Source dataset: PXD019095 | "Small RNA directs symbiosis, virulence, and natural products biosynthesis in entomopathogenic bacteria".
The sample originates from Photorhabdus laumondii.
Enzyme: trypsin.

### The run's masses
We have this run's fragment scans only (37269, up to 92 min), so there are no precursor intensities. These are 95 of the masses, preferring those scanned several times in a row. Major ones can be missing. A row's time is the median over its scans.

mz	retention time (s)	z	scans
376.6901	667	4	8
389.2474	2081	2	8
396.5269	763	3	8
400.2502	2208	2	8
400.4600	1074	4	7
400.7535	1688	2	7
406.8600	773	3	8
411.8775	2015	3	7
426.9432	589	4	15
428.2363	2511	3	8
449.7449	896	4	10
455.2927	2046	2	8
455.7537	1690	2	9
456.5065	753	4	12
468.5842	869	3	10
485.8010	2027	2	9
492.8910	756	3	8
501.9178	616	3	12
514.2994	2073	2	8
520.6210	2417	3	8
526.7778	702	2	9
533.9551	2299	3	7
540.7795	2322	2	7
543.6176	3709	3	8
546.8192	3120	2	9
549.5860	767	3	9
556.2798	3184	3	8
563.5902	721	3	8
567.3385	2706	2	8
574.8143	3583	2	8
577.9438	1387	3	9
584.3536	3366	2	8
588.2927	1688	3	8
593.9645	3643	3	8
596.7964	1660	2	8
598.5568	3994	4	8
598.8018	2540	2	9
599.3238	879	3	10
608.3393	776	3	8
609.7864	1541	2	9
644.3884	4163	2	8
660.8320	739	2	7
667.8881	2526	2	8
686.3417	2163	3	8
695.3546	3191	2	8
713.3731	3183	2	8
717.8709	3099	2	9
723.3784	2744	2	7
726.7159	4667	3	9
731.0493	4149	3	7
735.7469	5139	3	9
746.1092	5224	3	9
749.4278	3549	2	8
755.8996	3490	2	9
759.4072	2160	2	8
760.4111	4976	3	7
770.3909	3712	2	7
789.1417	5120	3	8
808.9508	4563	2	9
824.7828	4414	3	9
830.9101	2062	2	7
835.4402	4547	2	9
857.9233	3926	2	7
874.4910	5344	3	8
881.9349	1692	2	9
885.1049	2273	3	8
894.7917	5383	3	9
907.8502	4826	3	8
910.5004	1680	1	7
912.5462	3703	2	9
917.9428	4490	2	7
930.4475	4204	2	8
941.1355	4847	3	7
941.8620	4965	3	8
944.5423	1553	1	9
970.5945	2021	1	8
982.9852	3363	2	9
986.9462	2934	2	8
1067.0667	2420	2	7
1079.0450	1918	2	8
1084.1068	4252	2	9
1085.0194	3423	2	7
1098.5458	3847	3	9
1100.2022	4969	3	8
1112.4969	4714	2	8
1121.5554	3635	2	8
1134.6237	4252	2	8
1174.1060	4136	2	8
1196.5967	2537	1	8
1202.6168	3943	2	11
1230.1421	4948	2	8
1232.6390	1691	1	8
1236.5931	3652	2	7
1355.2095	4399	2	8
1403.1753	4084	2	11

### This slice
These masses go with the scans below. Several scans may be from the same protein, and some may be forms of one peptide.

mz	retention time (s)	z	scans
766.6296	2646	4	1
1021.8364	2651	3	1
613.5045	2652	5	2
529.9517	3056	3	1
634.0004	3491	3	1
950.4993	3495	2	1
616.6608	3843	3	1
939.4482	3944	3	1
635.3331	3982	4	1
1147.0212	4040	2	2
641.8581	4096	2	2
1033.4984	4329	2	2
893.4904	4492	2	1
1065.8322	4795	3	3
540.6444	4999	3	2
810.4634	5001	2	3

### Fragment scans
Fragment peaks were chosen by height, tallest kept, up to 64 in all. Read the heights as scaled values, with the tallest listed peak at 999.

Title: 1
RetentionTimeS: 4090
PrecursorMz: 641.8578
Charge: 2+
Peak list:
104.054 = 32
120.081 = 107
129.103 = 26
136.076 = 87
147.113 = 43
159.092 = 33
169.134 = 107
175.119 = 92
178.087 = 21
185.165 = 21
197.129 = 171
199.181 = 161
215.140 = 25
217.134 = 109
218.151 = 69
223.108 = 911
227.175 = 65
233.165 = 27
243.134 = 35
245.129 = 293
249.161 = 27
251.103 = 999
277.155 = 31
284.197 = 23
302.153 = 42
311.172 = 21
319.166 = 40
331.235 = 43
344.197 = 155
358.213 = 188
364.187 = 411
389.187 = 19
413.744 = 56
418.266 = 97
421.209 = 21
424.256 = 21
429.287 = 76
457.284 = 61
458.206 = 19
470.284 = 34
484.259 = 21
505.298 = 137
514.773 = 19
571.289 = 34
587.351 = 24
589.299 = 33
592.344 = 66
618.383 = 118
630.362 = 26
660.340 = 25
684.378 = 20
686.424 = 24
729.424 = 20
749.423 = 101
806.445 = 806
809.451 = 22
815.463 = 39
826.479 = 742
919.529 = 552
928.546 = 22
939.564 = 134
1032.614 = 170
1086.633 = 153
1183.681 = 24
Candidates, best first:
  SYIIGMLSSLAK: 0.99
Protein: Cytosol non-specific dipeptidase (pepD, A0A6L9JLP9)
Ions assigned: b2 251.103; a2 223.108; y8 806.445; y9 919.529; b3 364.187; internal-ML 245.129; y10 1032.614; internal-II-CO 199.181; y5 505.298; y6 618.383; internal-ML-CO 217.134; y7 749.423; y4 418.266; immonium Y 136.076; y2 218.151; internal-II 227.175; y1 147.113; y3 331.235; internal-IGM 302.153; immonium M 104.054; internal-YI 277.155; internal-YI-CO 249.161; y1-H2O 129.103; internal-IIG 284.197; internal-GMLS 389.187
Apparently also in the isolation window: VPFLPVNLIDR/2 at m/z 641.88, with y1 175.119; b2 197.129; b3 344.197; b4 457.284; y5 630.362; y6 729.424; y7 826.479; y8 939.564; y9 1086.633; y10 1183.681

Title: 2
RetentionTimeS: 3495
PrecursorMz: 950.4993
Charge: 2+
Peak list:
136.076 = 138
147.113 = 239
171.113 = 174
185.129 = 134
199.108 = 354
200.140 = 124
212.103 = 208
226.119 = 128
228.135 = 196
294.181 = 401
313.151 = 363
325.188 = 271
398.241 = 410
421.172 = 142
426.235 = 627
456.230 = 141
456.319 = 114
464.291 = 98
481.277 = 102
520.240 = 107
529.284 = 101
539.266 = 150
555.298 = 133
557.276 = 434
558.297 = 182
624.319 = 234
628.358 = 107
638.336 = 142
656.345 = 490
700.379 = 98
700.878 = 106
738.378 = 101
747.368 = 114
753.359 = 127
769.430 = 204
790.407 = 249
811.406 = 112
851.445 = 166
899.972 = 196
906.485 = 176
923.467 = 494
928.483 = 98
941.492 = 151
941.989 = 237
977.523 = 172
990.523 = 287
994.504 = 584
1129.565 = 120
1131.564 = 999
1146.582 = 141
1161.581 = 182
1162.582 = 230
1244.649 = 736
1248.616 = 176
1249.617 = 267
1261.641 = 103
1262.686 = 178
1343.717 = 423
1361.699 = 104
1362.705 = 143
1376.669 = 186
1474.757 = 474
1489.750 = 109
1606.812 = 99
Candidates, best first:
  TPNIMVIHAGLEC[+57.0215]GLFK: 0.99
Protein: Cytosol non-specific dipeptidase (pepD, A0A6L9JLP9)
Ions assigned: y10 1131.564; y11 1244.649; b4 426.235; y9 994.504; y8 923.467; b6 656.345; y13 1474.757; b5 557.276; y12 1343.717; a4 398.241; y2 294.181; b3 313.151; b2 199.108; internal-PNI 325.188; y1 147.113; precursor-NH3^2 941.989; y5 624.319; internal-PN 212.103; b7 769.430; internal-NI 228.135; y16^2 899.972; b8 906.485; a2 171.113; b9 977.523; y15^2 851.445; precursor-H2O^2 941.492; b5-H2O 539.266; b6-H2O 638.336; internal-PNIM 456.230; internal-PNIMV 555.298; y6 753.359; internal-NI-CO 200.140; b14^2 747.368; a6 628.358; a5 529.284; b15 1606.812; y4 464.291

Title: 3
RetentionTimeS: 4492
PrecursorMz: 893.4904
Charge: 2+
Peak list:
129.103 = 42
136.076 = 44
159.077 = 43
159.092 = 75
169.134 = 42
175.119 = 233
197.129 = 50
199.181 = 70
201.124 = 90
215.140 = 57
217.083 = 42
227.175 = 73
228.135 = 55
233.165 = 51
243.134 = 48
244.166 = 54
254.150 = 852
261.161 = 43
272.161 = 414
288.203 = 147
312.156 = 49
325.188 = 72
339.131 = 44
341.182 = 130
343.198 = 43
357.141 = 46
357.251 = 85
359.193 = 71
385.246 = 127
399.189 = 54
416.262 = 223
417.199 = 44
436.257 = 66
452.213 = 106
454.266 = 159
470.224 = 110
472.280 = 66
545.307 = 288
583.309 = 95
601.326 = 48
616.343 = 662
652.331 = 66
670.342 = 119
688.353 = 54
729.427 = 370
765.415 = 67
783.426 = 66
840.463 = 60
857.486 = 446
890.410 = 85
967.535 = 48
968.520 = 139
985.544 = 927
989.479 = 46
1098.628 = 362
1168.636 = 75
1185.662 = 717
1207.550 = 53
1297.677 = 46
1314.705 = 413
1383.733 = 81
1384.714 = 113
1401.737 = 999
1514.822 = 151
Candidates, best first:
  GTLLSESIQQIAEQLR: 0.99
Protein: Amidohydrolase (GPY51_05600, A0A6L9JKC6)
Ions assigned: y12 1401.737; y8 985.544; b3-H2O 254.150; y10 1185.662; y5 616.343; y7 857.486; b3 272.161; y11 1314.705; y6 729.427; y9 1098.628; y4 545.307; y1 175.119; y3 416.262; b5-H2O 454.266; y13 1514.822; y2 288.203; y8-NH3 968.520; b4 385.246; b7-H2O 670.342; y12-NH3 1384.714; b6-H2O 583.309; internal-LS 201.124; a4 357.251; y12-H2O 1383.733; y10-NH3 1168.636; internal-LL 227.175; internal-LL-CO 199.181; b5 472.280; b8-H2O 783.426; y7-NH3 840.463; internal-TL 215.140; b7 688.353; a3 244.166; internal-TL-H2O 197.129; b6 601.326; y8-H2O 967.535; y11-NH3 1297.677; internal-LSES 417.199; b2 159.077; internal-SE 217.083

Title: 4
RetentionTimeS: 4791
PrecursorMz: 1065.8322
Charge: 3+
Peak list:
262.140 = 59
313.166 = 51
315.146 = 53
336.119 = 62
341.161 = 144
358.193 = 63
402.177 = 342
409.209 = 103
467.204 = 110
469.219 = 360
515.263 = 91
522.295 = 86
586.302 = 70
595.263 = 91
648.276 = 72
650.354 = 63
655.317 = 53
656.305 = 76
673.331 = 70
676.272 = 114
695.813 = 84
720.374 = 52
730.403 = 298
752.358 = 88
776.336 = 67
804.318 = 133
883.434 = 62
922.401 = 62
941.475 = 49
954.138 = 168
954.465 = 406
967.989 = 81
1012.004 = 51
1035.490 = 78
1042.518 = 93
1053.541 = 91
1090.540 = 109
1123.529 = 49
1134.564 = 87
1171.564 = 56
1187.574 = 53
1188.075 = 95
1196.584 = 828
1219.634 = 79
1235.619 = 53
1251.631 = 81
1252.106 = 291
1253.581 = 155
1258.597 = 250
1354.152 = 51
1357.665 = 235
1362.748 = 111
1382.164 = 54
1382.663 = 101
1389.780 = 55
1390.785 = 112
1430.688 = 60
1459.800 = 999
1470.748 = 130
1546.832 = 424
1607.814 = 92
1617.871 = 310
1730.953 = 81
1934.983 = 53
Candidates, best first:
  GDYPGWQPDASSPVMHLVSETYQQLFDK: 0.99
Protein: Cytosol non-specific dipeptidase (pepD, A0A6L9JLP9)
Ions assigned: y21^2 1196.584; internal-PGWQ 469.219; y22-NH3^2 1252.106; y10 1258.597; y11 1357.665; y25^3 954.138; internal-PGW 341.161; y12 1470.748; b6 676.272; y19^2 1090.540; y3 409.209; y24^2 M+1 1382.663; y21-NH3^2 1188.075; y8 1042.518; y13 1607.814; y4 522.295; y16^2 967.989; a6 648.276; y5 650.354; b3 336.119; y25^2 1430.688; y2 262.140; y9 1171.564; y24^2 1382.164; y21-H2O^2 1187.574; y16 1934.983; y7 941.475
Apparently also in the isolation window: TNWLASPPLVVAYALSGNMK/2 at m/z 1066.56, with b3 402.177; b4 515.263; b5 586.302; b6 673.331; y7 720.374; y8 883.434; y9 954.465; y10 1053.541; y13 1362.748; y14 1459.800; y15 1546.832; y16 1617.871; y17 1730.953

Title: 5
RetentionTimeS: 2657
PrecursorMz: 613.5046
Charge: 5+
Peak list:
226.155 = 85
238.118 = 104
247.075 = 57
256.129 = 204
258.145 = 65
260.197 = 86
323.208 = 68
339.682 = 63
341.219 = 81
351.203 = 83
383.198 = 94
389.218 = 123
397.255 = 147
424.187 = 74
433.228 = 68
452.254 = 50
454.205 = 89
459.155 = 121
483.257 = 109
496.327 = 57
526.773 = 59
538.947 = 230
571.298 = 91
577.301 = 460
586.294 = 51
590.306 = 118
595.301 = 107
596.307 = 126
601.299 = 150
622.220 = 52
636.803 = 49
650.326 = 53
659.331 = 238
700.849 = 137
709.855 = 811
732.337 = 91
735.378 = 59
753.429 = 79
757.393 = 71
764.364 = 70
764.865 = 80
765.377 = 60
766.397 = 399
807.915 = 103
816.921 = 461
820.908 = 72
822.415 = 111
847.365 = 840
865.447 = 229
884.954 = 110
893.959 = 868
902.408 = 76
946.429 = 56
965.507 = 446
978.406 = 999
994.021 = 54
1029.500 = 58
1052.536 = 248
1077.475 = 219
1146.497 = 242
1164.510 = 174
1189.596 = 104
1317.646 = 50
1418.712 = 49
Candidates, best first:
  KPYPDMDMVSIGPTITGAHSPDEQVHIK: 0.99
Protein: Cytosol non-specific dipeptidase (pepD, A0A6L9JLP9)
Ions assigned: b8 978.406; y17^2 893.959; b7 847.365; y13^2 709.855; y15^2 816.921; y16^3 577.301; y8 965.507; y14^2 766.397; y9 1052.536; b10-H2O 1146.497; y12^2 659.331; y16^2 865.447; b9 1077.475; internal-GPT 256.129; b10 1164.510; b5 601.299; y3 397.255; y13-H2O^2 700.849; y17^3 596.307; b3 389.218; internal-PDMD 459.155; y17-H2O^2 884.954; y8^2 483.257; y10^2 595.301; y10 1189.596; internal-GPT-H2O 238.118; y15-H2O^2 807.915; b6 732.337; y2 260.197; b2 226.155; y6 753.429; b7^2 424.187; y14-H2O^2 757.393; internal-SIG 258.145; y9^2 526.773; internal-DM 247.075; y4 496.327; y19^2 994.021; y12-H2O^2 650.326; y10-H2O^2 586.294; y12 1317.646; y13 1418.712

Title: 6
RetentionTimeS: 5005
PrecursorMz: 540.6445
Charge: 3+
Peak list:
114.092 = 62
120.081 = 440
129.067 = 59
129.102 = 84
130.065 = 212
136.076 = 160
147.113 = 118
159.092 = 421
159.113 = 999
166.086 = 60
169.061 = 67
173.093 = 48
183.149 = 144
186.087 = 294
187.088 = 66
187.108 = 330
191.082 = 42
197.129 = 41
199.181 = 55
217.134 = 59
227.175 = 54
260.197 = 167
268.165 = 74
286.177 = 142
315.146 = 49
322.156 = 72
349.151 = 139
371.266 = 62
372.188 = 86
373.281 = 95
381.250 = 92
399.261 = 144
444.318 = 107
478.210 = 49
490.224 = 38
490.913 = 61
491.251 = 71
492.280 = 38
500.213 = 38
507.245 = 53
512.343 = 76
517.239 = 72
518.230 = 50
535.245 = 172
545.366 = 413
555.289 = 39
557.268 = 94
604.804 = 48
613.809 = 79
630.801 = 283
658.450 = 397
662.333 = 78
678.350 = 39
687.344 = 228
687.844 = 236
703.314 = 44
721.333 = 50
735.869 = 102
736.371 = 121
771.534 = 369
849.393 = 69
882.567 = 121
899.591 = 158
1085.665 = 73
Candidates, best first:
  SVGQYWQLLTAILK: 0.99
Protein: Cytosol non-specific dipeptidase (pepD, A0A6L9JLP9)
Ions assigned: a2 159.113; immonium W 159.092; y5 545.366; y6 658.450; y7 771.534; b2 187.108; internal-GQ 186.087; y2 260.197; immonium Y 136.076; y8 899.591; internal-LLTA 399.261; internal-LTA 286.177; internal-GQY 349.151; y8-NH3 882.567; y1 147.113; y4 444.318; y3 373.281; b4 372.188; y1-H2O 129.102; internal-LTA-H2O 268.165; y9 1085.665; b5-H2O 517.239; b7 849.393; internal-GQ M+1 187.088; internal-LL-CO 199.181; internal-LL 227.175; b6 721.333; b5-NH3 518.230; internal-QYW 478.210; internal-WQ 315.146; internal-TA 173.093; b6-H2O 703.314

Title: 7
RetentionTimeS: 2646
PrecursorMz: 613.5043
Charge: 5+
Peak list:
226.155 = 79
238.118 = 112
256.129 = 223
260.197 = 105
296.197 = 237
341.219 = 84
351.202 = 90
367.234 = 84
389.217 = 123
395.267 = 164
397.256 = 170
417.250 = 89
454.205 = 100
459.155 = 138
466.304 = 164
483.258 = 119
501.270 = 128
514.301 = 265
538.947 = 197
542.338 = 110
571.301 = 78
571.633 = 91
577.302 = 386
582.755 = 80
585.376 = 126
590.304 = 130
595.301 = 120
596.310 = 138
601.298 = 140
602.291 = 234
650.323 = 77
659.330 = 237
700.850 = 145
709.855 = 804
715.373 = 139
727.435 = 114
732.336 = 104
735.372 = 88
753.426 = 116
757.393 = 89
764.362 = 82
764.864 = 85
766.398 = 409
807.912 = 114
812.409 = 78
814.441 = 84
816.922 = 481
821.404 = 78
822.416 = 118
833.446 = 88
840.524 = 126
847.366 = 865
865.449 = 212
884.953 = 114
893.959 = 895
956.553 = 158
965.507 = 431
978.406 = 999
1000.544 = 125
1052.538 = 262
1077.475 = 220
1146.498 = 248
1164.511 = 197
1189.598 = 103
The same precursor as scan 5 and at about the same time. The peaks in common include scan 5's y12^2, y13^2, y14^2, y15^2, y16^2, y16^3, y17^2 and y17^3.
Candidates, best first:
  KPYPDMDMVSIGPTITGAHSPDEQVHIK: 0.99
Protein: Cytosol non-specific dipeptidase (pepD, A0A6L9JLP9)
Ions assigned: b8 978.406; y17^2 893.959; b7 847.366; y13^2 709.855; y15^2 816.922; y8 965.507; y14^2 766.398; y16^3 577.302; y9 1052.538; b10-H2O 1146.498; y12^2 659.330; internal-GPT 256.129; b9 1077.475; y16^2 865.449; b10 1164.511; y3 397.256; y13-H2O^2 700.850; b5 601.298; internal-PDMD 459.155; y17^3 596.310; b3 389.217; y10^2 595.301; y8^2 483.258; y6 753.426; y17-H2O^2 884.953; y15-H2O^2 807.912; internal-GPT-H2O 238.118; y2 260.197; b6 732.336; y10 1189.598; y14-H2O^2 757.393; b10^2 582.755; b2 226.155; y12-H2O^2 650.323
Apparently also in the isolation window: LISVVLGAPSDR/2 at m/z 613.86, with y6 602.291; y7 715.373; y8 814.441; y10 1000.544

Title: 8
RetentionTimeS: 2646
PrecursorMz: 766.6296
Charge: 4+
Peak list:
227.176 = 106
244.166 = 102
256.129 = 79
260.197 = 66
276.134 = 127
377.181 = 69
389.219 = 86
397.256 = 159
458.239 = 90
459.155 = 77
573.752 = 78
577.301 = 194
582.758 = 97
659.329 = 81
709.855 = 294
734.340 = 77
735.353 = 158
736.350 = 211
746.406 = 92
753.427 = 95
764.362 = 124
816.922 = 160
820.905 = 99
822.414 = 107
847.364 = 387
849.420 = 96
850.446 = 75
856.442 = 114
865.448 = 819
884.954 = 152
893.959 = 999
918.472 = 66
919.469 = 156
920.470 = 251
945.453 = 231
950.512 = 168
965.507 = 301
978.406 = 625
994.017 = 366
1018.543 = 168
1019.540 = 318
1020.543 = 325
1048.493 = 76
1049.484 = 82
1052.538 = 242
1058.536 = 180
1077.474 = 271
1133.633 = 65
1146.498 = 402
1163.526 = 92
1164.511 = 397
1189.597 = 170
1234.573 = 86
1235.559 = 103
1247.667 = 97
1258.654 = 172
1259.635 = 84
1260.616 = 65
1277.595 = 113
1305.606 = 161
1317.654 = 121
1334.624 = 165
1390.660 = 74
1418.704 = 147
The same neutral mass as scan 5, at another charge and at about the same time. Shared peaks include that scan's y12^2, y13, y13^2, y15^2, y16^2, y16^3, y17^2 and y19^2.
Candidates, best first:
  KPYPDMDMVSIGPTITGAHSPDEQVHIK: 0.99
Protein: Cytosol non-specific dipeptidase (pepD, A0A6L9JLP9)
Ions assigned: y17^2 893.959; y16^2 865.448; b8 978.406; b10-H2O 1146.498; b10 1164.511; b7 847.364; y19^2 994.017; y8 965.507; y13^2 709.855; b9 1077.474; y9 1052.538; y16^3 577.301; y10 1189.597; b12 1334.624; y15^2 816.922; y3 397.256; y17-H2O^2 884.954; y13 1418.704; y12 1317.654; y16-H2O^2 856.442; b11 1277.595; b10^2 582.758; y6 753.427; b3 389.219; a9 1049.484; y12^2 659.329; internal-GPT 256.129; b10-H2O^2 573.752; internal-PDMD 459.155; y7-H2O 850.446; y2 260.197

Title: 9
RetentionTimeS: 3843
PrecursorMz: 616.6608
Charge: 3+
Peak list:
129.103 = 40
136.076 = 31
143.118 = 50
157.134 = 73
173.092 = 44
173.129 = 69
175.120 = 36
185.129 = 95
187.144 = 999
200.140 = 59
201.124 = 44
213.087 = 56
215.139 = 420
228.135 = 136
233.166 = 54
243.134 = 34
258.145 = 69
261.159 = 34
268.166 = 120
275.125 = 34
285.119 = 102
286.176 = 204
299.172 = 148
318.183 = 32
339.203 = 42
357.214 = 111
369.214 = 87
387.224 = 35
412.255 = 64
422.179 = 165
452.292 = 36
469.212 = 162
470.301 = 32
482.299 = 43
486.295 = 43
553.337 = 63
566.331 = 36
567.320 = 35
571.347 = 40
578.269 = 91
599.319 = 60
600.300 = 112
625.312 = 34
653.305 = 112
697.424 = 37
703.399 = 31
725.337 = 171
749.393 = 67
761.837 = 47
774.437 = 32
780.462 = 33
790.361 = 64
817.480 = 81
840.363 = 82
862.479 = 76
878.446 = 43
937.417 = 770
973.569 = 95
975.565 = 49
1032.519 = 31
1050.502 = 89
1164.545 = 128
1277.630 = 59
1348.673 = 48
Candidates, best first:
  TLATIALNLPDFGVHHE: 0.99
Protein: Amidohydrolase (GPY51_05600, A0A6L9JKC6)
Ions assigned: a2 187.144; y8 937.417; b2 215.139; b3 286.176; y6 725.337; y3 422.179; y8^2 469.212; internal-ALN 299.172; internal-LN 228.135; y10 1164.545; b3-H2O 268.166; internal-PDFGVH 653.305; internal-ATIA 357.214; y2 285.119; internal-LA 185.129; y5 578.269; y9 1050.502; b4-H2O 369.214; y7 840.363; internal-LA-CO 157.134; internal-IALN 412.255; b6-H2O 553.337; y11 1277.630; internal-LN-CO 200.140; internal-PD 213.087; y12 1348.673; internal-AT 173.092; b5-H2O 482.299; b6 571.347; b4 387.224; internal-HH 275.125; b8-H2O 780.462

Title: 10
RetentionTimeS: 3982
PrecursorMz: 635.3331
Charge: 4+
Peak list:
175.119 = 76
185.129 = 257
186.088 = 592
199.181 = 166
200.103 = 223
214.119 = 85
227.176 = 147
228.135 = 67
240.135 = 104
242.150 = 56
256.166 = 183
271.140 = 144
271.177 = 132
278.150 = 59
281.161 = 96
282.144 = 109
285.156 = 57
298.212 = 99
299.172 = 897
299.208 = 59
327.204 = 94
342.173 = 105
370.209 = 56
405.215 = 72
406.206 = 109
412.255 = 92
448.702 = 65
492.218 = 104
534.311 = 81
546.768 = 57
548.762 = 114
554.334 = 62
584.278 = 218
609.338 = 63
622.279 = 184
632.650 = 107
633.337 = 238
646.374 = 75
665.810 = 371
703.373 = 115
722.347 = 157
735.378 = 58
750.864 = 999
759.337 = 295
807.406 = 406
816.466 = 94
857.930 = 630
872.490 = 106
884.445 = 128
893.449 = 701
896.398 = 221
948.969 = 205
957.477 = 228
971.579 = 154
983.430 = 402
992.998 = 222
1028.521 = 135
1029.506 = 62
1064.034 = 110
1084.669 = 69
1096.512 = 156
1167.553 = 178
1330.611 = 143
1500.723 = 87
Candidates, best first:
  NALLAAAQATLGLYAISHHSEGSSR: 0.99
Protein: Amidohydrolase (GPY51_05600, A0A6L9JKC6)
Ions assigned: y14^2 750.864; b3 299.172; y17^2 893.449; y16^2 857.930; b2 186.088; y15^2 807.406; y9 983.430; y12^2 665.810; y7 759.337; internal-AL 185.129; y18^2 957.477; internal-AQ 200.103; y19^2 992.998; y8 896.398; y11^2 584.278; y18-NH3^2 948.969; y6 622.279; internal-LAA 256.166; y11 1167.553; internal-LL-CO 199.181; y13^2 722.347; y10 1096.512; internal-LL 227.176; internal-AAQ 271.140; y12 1330.611; y20^2 1028.521; a3 271.177; y17-H2O^2 884.445; y10^2 548.762; y21^2 1064.034; b3-NH3 282.144; y4 406.206; internal-AAAQ 342.173; y9^2 492.218; internal-ALL 298.212; b3-H2O 281.161; internal-LAAA 327.204; b4 412.255; y14 1500.723; internal-AAA 214.119; y1 175.119; internal-GLYA 405.215; y8^2 448.702; b6 554.334

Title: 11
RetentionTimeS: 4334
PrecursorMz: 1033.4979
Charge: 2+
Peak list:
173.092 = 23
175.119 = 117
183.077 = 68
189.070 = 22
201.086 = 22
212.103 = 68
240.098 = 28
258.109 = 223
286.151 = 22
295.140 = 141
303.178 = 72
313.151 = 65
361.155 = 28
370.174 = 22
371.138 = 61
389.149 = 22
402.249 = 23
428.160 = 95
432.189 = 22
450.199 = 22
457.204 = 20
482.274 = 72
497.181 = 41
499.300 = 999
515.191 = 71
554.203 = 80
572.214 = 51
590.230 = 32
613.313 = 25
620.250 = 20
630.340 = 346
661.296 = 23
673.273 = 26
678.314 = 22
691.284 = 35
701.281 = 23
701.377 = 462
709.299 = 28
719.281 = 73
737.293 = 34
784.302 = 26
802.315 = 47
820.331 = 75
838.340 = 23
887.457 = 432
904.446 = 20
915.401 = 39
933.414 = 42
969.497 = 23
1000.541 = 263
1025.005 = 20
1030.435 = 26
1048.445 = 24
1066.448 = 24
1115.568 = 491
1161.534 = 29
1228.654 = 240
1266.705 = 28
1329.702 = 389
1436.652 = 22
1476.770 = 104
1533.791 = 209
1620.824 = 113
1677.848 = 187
Candidates, best first: no peptide assigned

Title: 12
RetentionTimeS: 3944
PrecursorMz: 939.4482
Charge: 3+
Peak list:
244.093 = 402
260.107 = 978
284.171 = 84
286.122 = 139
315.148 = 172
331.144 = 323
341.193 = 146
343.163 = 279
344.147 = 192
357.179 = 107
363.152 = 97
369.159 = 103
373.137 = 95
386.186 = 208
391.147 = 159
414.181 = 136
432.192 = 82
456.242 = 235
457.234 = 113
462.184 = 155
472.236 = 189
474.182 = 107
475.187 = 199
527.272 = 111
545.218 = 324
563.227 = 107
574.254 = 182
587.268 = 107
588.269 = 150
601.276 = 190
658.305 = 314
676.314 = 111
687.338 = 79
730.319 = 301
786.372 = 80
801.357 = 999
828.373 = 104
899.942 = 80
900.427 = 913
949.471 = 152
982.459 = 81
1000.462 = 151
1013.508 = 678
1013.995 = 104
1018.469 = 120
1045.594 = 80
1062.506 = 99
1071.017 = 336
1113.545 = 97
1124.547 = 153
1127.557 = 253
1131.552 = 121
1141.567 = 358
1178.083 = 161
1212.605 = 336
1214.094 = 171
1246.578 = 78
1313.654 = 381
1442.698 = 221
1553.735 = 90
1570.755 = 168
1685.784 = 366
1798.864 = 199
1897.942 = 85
Candidates, best first: none found
A peptide near this m/z would explain some peaks: MGAMATINQVIDQETAQLVAEEMGHK/3 at m/z 939.12, with b3 260.107; y2 284.171; y3 341.193; b4 391.147; b5 462.184; y4 472.236; b6 563.227; y5 601.276; b7 676.314; y6 730.319; y7 801.357; y8 900.427; y9 1013.508; y10 1141.567; y11 1212.605; y12 1313.654; y13 1442.698; y14 1570.755; y15 1685.784; y16 1798.864; y17 1897.942

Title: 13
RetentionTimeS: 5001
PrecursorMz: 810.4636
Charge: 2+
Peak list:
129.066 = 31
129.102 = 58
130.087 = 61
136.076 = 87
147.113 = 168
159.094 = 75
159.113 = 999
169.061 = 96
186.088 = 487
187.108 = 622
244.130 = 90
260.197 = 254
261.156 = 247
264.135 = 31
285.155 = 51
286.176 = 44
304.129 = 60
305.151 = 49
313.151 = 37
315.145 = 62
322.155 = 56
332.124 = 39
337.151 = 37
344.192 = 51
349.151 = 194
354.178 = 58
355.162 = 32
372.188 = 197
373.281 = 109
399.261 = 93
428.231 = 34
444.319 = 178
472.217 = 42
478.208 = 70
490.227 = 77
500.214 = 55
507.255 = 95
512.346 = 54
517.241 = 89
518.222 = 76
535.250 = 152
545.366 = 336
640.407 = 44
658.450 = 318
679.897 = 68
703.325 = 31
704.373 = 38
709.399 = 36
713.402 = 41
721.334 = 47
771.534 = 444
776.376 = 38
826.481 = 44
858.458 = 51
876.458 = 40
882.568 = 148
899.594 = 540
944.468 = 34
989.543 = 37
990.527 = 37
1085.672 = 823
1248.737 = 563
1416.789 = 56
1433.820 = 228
The same neutral mass as scan 6, at another charge and at about the same time. Recurring here: scan 6's y2, y3, y4, y5, y6, y7, y8 and y9.
Candidates, best first:
  SVGQYWQLLTAILK: 0.99
Protein: Cytosol non-specific dipeptidase (pepD, A0A6L9JLP9)
Ions assigned: a2 159.113; y9 1085.672; b2 187.108; y10 1248.737; y8 899.594; internal-GQ 186.088; y7 771.534; y5 545.366; y6 658.450; y2 260.197; y12 1433.820; b4 372.188; internal-GQY 349.151; y4 444.319; y1 147.113; b5 535.250; y8-NH3 882.568; y3 373.281; a5 507.255; internal-LLTA 399.261; b3 244.130; b5-H2O 517.241; immonium Y 136.076; b5-NH3 518.222; immonium W 159.094; internal-QYW 478.208; y11-H2O^2 679.897; internal-WQ 315.145; y1-NH3 130.087; b4-H2O 354.178; y1-H2O 129.102; y12-NH3 1416.789; internal-VGQ 285.155; a4 344.192; b6 721.334; internal-LTA 286.176; b8-H2O 944.468; internal-WQL 428.231; b4-NH3 355.162; b6-H2O 703.325

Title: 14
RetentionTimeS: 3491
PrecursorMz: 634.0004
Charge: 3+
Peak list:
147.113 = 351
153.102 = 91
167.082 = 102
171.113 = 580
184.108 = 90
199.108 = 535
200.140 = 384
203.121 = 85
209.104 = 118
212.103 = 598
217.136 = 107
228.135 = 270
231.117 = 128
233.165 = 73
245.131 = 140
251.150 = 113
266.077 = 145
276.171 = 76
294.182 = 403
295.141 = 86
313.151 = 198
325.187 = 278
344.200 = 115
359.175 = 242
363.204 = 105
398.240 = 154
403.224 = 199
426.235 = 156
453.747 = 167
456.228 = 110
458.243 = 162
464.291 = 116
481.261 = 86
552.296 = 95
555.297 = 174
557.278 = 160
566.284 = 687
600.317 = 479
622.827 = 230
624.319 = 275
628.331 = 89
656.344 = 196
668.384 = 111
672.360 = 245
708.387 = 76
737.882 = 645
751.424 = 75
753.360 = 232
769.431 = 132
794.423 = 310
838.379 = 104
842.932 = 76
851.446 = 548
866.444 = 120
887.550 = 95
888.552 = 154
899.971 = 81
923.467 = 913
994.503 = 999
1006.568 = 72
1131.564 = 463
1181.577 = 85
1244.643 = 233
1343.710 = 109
The same neutral mass as scan 2, in a different charge state and at about the same time. Recurring here: that scan's y6, y8, y9, y10, y11, y12, y15^2 and y16^2.
Candidates, best first:
  TPNIMVIHAGLEC[+57.0215]GLFK: 0.99
Protein: Cytosol non-specific dipeptidase (pepD, A0A6L9JLP9)
Ions assigned: y9 994.503; y8 923.467; y10^2 566.284; y13^2 737.882; internal-PN 212.103; a2 171.113; y15^2 851.446; b2 199.108; y16^3 600.317; y10 1131.564; y2 294.182; internal-NI-CO 200.140; y1 147.113; y14^2 794.423; internal-PNI 325.187; y5 624.319; internal-NI 228.135; y12^2 672.360; internal-NIM 359.175; y11 1244.643; y6 753.360; y11^2 622.827; b3 313.151; b6 656.344; internal-PNIMV 555.297; b8^2 453.747; internal-NIMV 458.243; b5 557.278; b4 426.235; a4 398.240; internal-IM 245.131; b7 769.431; internal-MV 231.117; y7 866.444; internal-HA 209.104; y4 464.291; internal-IMV 344.200; internal-IH 251.150; internal-PNIMVI 668.384; internal-PNIM 456.228; y12 1343.710; internal-IM-CO 217.136; internal-PN-CO 184.108; internal-MVIH 481.261; b3-H2O 295.141; internal-MV-CO 203.121; y16^2 899.971; y2-H2O 276.171; y15-NH3^2 842.932; b7-H2O 751.424

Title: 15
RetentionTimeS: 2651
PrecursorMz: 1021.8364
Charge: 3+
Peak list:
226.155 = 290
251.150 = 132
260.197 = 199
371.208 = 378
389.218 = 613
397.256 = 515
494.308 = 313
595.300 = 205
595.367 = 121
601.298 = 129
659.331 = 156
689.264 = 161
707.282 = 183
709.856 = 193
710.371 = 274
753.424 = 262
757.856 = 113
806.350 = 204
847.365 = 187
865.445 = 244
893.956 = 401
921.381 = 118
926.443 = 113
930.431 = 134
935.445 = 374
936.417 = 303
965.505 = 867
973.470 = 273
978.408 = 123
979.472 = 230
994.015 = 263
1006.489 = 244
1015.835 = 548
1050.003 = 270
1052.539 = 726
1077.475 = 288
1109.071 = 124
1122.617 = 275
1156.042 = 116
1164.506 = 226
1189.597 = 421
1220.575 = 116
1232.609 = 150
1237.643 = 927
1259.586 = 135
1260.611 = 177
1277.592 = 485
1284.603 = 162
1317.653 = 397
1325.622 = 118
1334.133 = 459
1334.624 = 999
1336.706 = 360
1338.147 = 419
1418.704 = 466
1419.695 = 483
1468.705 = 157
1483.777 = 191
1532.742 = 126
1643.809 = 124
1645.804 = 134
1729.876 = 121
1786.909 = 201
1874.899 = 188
Same neutral mass as scan 5, in a different charge state and at about the same time. Shared peaks include scan 5's y10^2, y12, y12^2, y13, y13^2, y16^2, y17^2 and y19^2.
Candidates, best first:
  KPYPDMDMVSIGPTITGAHSPDEQVHIK: 0.99
Protein: Cytosol non-specific dipeptidase (pepD, A0A6L9JLP9)
Ions assigned: b12 1334.624; y8 965.505; y9 1052.539; b3 389.218; precursor-H2O^3 1015.835; y3 397.256; b11 1277.592; y13 M+1 1419.695; y13 1418.704; b25^2 1334.133; y10 1189.597; y25^2 1338.147; y17^2 893.956; y12 1317.653; b3-H2O 371.208; b2 226.155; b9 1077.475; b20^2 1050.003; y19^2 994.015; y6 753.424; y16^2 865.445; b19^2 1006.489; b10 1164.506; y10^2 595.300; y17 1786.909; y2 260.197; y13^2 709.856; b18 1874.899; b7 847.365; b11-H2O M+1 1260.611; b24^2 1284.603; internal-PDMDMV 689.264; y12^2 659.331; b11-H2O 1259.586; b15 1645.804; internal-HI 251.150; b5 601.298; y21^2 1109.071; b8 978.408; y16 1729.876; b25-NH3^2 1325.622; b22^2 1156.042; b14-H2O^2 757.856

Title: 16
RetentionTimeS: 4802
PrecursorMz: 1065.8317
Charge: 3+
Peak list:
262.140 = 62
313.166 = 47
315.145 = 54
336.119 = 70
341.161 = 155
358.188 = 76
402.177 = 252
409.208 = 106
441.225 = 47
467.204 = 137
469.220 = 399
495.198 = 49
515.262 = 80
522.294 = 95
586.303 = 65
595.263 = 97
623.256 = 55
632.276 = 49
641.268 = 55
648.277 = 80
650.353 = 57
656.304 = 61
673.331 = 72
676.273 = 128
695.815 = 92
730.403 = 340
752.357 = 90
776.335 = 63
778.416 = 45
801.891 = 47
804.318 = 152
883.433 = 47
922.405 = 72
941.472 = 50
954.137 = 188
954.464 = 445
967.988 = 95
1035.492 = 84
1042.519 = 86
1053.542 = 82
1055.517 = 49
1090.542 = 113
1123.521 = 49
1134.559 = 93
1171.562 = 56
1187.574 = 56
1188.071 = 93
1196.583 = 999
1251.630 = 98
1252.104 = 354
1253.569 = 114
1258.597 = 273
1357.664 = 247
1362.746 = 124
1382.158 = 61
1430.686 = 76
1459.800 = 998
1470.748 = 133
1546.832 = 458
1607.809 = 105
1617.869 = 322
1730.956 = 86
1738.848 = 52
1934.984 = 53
The same precursor as scan 4 and at about the same time. The peaks in common include scan 4's y13, y16, y16^2, y19^2, y21^2, y24^2, y25^2 and y25^3.
Candidates, best first:
  GDYPGWQPDASSPVMHLVSETYQQLFDK: 0.99
Protein: Cytosol non-specific dipeptidase (pepD, A0A6L9JLP9)
Ions assigned: y21^2 1196.583; internal-PGWQ 469.220; y22-NH3^2 1252.104; y10 1258.597; y11 1357.664; y25^3 954.137; internal-PGW 341.161; y12 1470.748; b6 676.273; y19^2 1090.542; y3 409.208; y13 1607.809; y4 522.294; y16^2 967.988; y21-NH3^2 1188.071; y8 1042.519; a6 648.277; y25^2 1430.686; b3 336.119; y2 262.140; y24^2 1382.158; y5 650.353; y9 1171.562; y21-H2O^2 1187.574; internal-WQ 315.145; y16 1934.984; y14 1738.848; y7 941.472; y6 778.416
Apparently also in the isolation window: TNWLASPPLVVAYALSGNMK/2 at m/z 1066.56, with b3 402.177; b4 515.262; b5 586.303; b6 673.331; y8 883.433; y9 954.464; y10 1053.542; y13 1362.746; y14 1459.800; y15 1546.832; y16 1617.869; y17 1730.956

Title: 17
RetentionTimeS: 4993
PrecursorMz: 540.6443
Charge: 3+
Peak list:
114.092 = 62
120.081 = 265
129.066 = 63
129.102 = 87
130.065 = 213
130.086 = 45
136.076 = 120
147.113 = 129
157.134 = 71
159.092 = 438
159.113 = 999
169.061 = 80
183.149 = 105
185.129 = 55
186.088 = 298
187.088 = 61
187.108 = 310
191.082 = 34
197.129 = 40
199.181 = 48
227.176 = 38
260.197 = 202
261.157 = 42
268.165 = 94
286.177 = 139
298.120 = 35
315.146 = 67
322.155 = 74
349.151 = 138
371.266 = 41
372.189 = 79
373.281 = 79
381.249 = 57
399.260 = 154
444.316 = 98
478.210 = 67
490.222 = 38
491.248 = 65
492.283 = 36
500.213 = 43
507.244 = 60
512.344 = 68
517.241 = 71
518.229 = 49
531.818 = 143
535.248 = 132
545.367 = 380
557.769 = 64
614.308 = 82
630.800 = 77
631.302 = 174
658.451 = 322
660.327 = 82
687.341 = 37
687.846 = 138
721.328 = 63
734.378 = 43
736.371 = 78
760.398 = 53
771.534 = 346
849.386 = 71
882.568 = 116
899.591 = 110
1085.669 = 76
Same precursor as scan 6 and at about the same time. Shared peaks include scan 6's y2, y3, y4, y5, y6, y7, y8 and y9.
Candidates, best first:
  SVGQYWQLLTAILK: 0.99
Protein: Cytosol non-specific dipeptidase (pepD, A0A6L9JLP9)
Ions assigned: a2 159.113; immonium W 159.092; y5 545.367; y7 771.534; y6 658.451; b2 187.108; internal-GQ 186.088; y2 260.197; internal-LLTA 399.260; internal-LTA 286.177; internal-GQY 349.151; b5 535.248; y1 147.113; immonium Y 136.076; y8-NH3 882.568; y8 899.591; y4 444.316; internal-LTA-H2O 268.165; y1-H2O 129.102; y3 373.281; b4 372.189; y9 1085.669; internal-AI-CO 157.134; b7 849.386; b5-H2O 517.241; internal-QYW 478.210; internal-WQ 315.146; b6 721.328; internal-GQ M+1 187.088; internal-AI 185.129; b5-NH3 518.229; internal-LL-CO 199.181; y1-NH3 130.086; internal-LL 227.176

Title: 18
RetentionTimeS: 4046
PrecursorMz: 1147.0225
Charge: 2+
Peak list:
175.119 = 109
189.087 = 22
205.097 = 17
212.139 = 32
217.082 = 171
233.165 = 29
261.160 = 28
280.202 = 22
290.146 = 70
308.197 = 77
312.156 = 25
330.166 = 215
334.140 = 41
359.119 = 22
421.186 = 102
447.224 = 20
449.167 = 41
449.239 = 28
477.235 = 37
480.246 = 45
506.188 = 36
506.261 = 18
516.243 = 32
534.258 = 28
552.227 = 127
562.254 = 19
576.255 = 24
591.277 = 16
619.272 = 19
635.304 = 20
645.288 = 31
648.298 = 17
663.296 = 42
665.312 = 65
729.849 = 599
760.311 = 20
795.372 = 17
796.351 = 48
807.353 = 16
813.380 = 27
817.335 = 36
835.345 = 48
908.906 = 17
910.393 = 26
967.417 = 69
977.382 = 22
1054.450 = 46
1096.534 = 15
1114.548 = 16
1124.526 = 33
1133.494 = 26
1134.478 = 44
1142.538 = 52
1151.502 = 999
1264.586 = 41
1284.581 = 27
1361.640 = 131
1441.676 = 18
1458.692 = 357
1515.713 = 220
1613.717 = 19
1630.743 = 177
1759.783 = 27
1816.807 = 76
Candidates, best first: not identified

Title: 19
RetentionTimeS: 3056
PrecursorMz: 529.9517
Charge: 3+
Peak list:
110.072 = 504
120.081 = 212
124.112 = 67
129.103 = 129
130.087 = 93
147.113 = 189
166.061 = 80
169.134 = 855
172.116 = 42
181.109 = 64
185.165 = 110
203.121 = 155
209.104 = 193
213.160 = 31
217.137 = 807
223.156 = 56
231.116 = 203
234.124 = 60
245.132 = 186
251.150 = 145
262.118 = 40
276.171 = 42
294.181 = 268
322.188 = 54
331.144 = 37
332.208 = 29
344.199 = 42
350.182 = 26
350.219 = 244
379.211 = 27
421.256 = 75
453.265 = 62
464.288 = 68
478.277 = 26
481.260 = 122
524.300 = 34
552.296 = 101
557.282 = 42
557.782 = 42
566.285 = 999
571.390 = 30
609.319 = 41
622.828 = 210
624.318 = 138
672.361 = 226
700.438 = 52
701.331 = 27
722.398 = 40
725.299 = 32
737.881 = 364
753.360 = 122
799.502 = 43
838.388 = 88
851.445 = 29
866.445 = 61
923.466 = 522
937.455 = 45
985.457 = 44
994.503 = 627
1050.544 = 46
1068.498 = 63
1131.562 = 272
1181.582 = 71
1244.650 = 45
Against scan 14, the neutral mass is about 312.15 Da lighter. Recurring here: that scan's y8, y9, y10, y10^2, y11, y11^2, y12^2 and y13^2. Moved by the same mass: scan 14's b5 to 245.132 (b2 here), b6 to 344.199 (b3 here).
Candidates, best first:
  IMVIHAGLEC[+57.0215]GLFK: 0.99
Protein: Cytosol non-specific dipeptidase (pepD, A0A6L9JLP9)
Ions assigned: y10^2 566.285; a2 217.137; y9 994.503; y8 923.466; immonium H 110.072; y13^2 737.881; y10 1131.562; y2 294.181; internal-VIH 350.219; y12^2 672.361; immonium F 120.081; y11^2 622.828; internal-MV 231.116; internal-HA 209.104; y1 147.113; b2 245.132; internal-MV-CO 203.121; internal-IH 251.150; y5 624.318; y1-H2O 129.103; internal-MVIH 481.260; y6 753.360; internal-VI-CO 185.165; y1-NH3 130.087; internal-VIHA 421.256; b11 1181.582; y4 464.288; internal-HA-CO 181.109; y7 866.445; internal-IH-CO 223.156; internal-IHA 322.188; y11 1244.650; y2-H2O 276.171; y10-H2O^2 M+1 557.782; y10-H2O^2 557.282; b3 344.199; b7 722.398; internal-C[+57.0215]GL 331.144; internal-VI 213.160; internal-IHAG 379.211

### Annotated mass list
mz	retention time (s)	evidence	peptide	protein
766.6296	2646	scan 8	KPYPDMDMVSIGPTITGAHSPDEQVHIK	pepD
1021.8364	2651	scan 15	KPYPDMDMVSIGPTITGAHSPDEQVHIK	pepD
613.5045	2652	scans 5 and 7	KPYPDMDMVSIGPTITGAHSPDEQVHIK	pepD
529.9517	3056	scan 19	IMVIHAGLEC[+57.0215]GLFK	pepD
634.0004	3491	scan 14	TPNIMVIHAGLEC[+57.0215]GLFK	pepD
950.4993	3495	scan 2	TPNIMVIHAGLEC[+57.0215]GLFK	pepD
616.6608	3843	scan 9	TLATIALNLPDFGVHHE	Amidohydrolase (A0A6L9JKC6)
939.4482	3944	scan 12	unknown	-
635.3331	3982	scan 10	NALLAAAQATLGLYAISHHSEGSSR	Amidohydrolase (A0A6L9JKC6)
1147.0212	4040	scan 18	unknown	-
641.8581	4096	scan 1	SYIIGMLSSLAK	pepD
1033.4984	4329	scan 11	unknown	-
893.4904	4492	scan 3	GTLLSESIQQIAEQLR	Amidohydrolase (A0A6L9JKC6)
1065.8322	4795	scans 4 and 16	GDYPGWQPDASSPVMHLVSETYQQLFDK	pepD
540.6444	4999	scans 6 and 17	SVGQYWQLLTAILK	pepD
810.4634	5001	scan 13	SVGQYWQLLTAILK	pepD

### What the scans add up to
- Scans 1, 2, 4, 5, 6, 7, 8, 13, 14, 15, 16, 17 and 19: 6 peptides of Cytosol non-specific dipeptidase (pepD, A0A6L9JLP9). These scans cover residues 373-384 and 394-480 of its 486 residues.
- Scans 3, 9 and 10: 3 peptides of Amidohydrolase (GPY51_05600, A0A6L9JKC6). These scans cover residues 2-17, 252-276 and 424-440 of its 440 residues.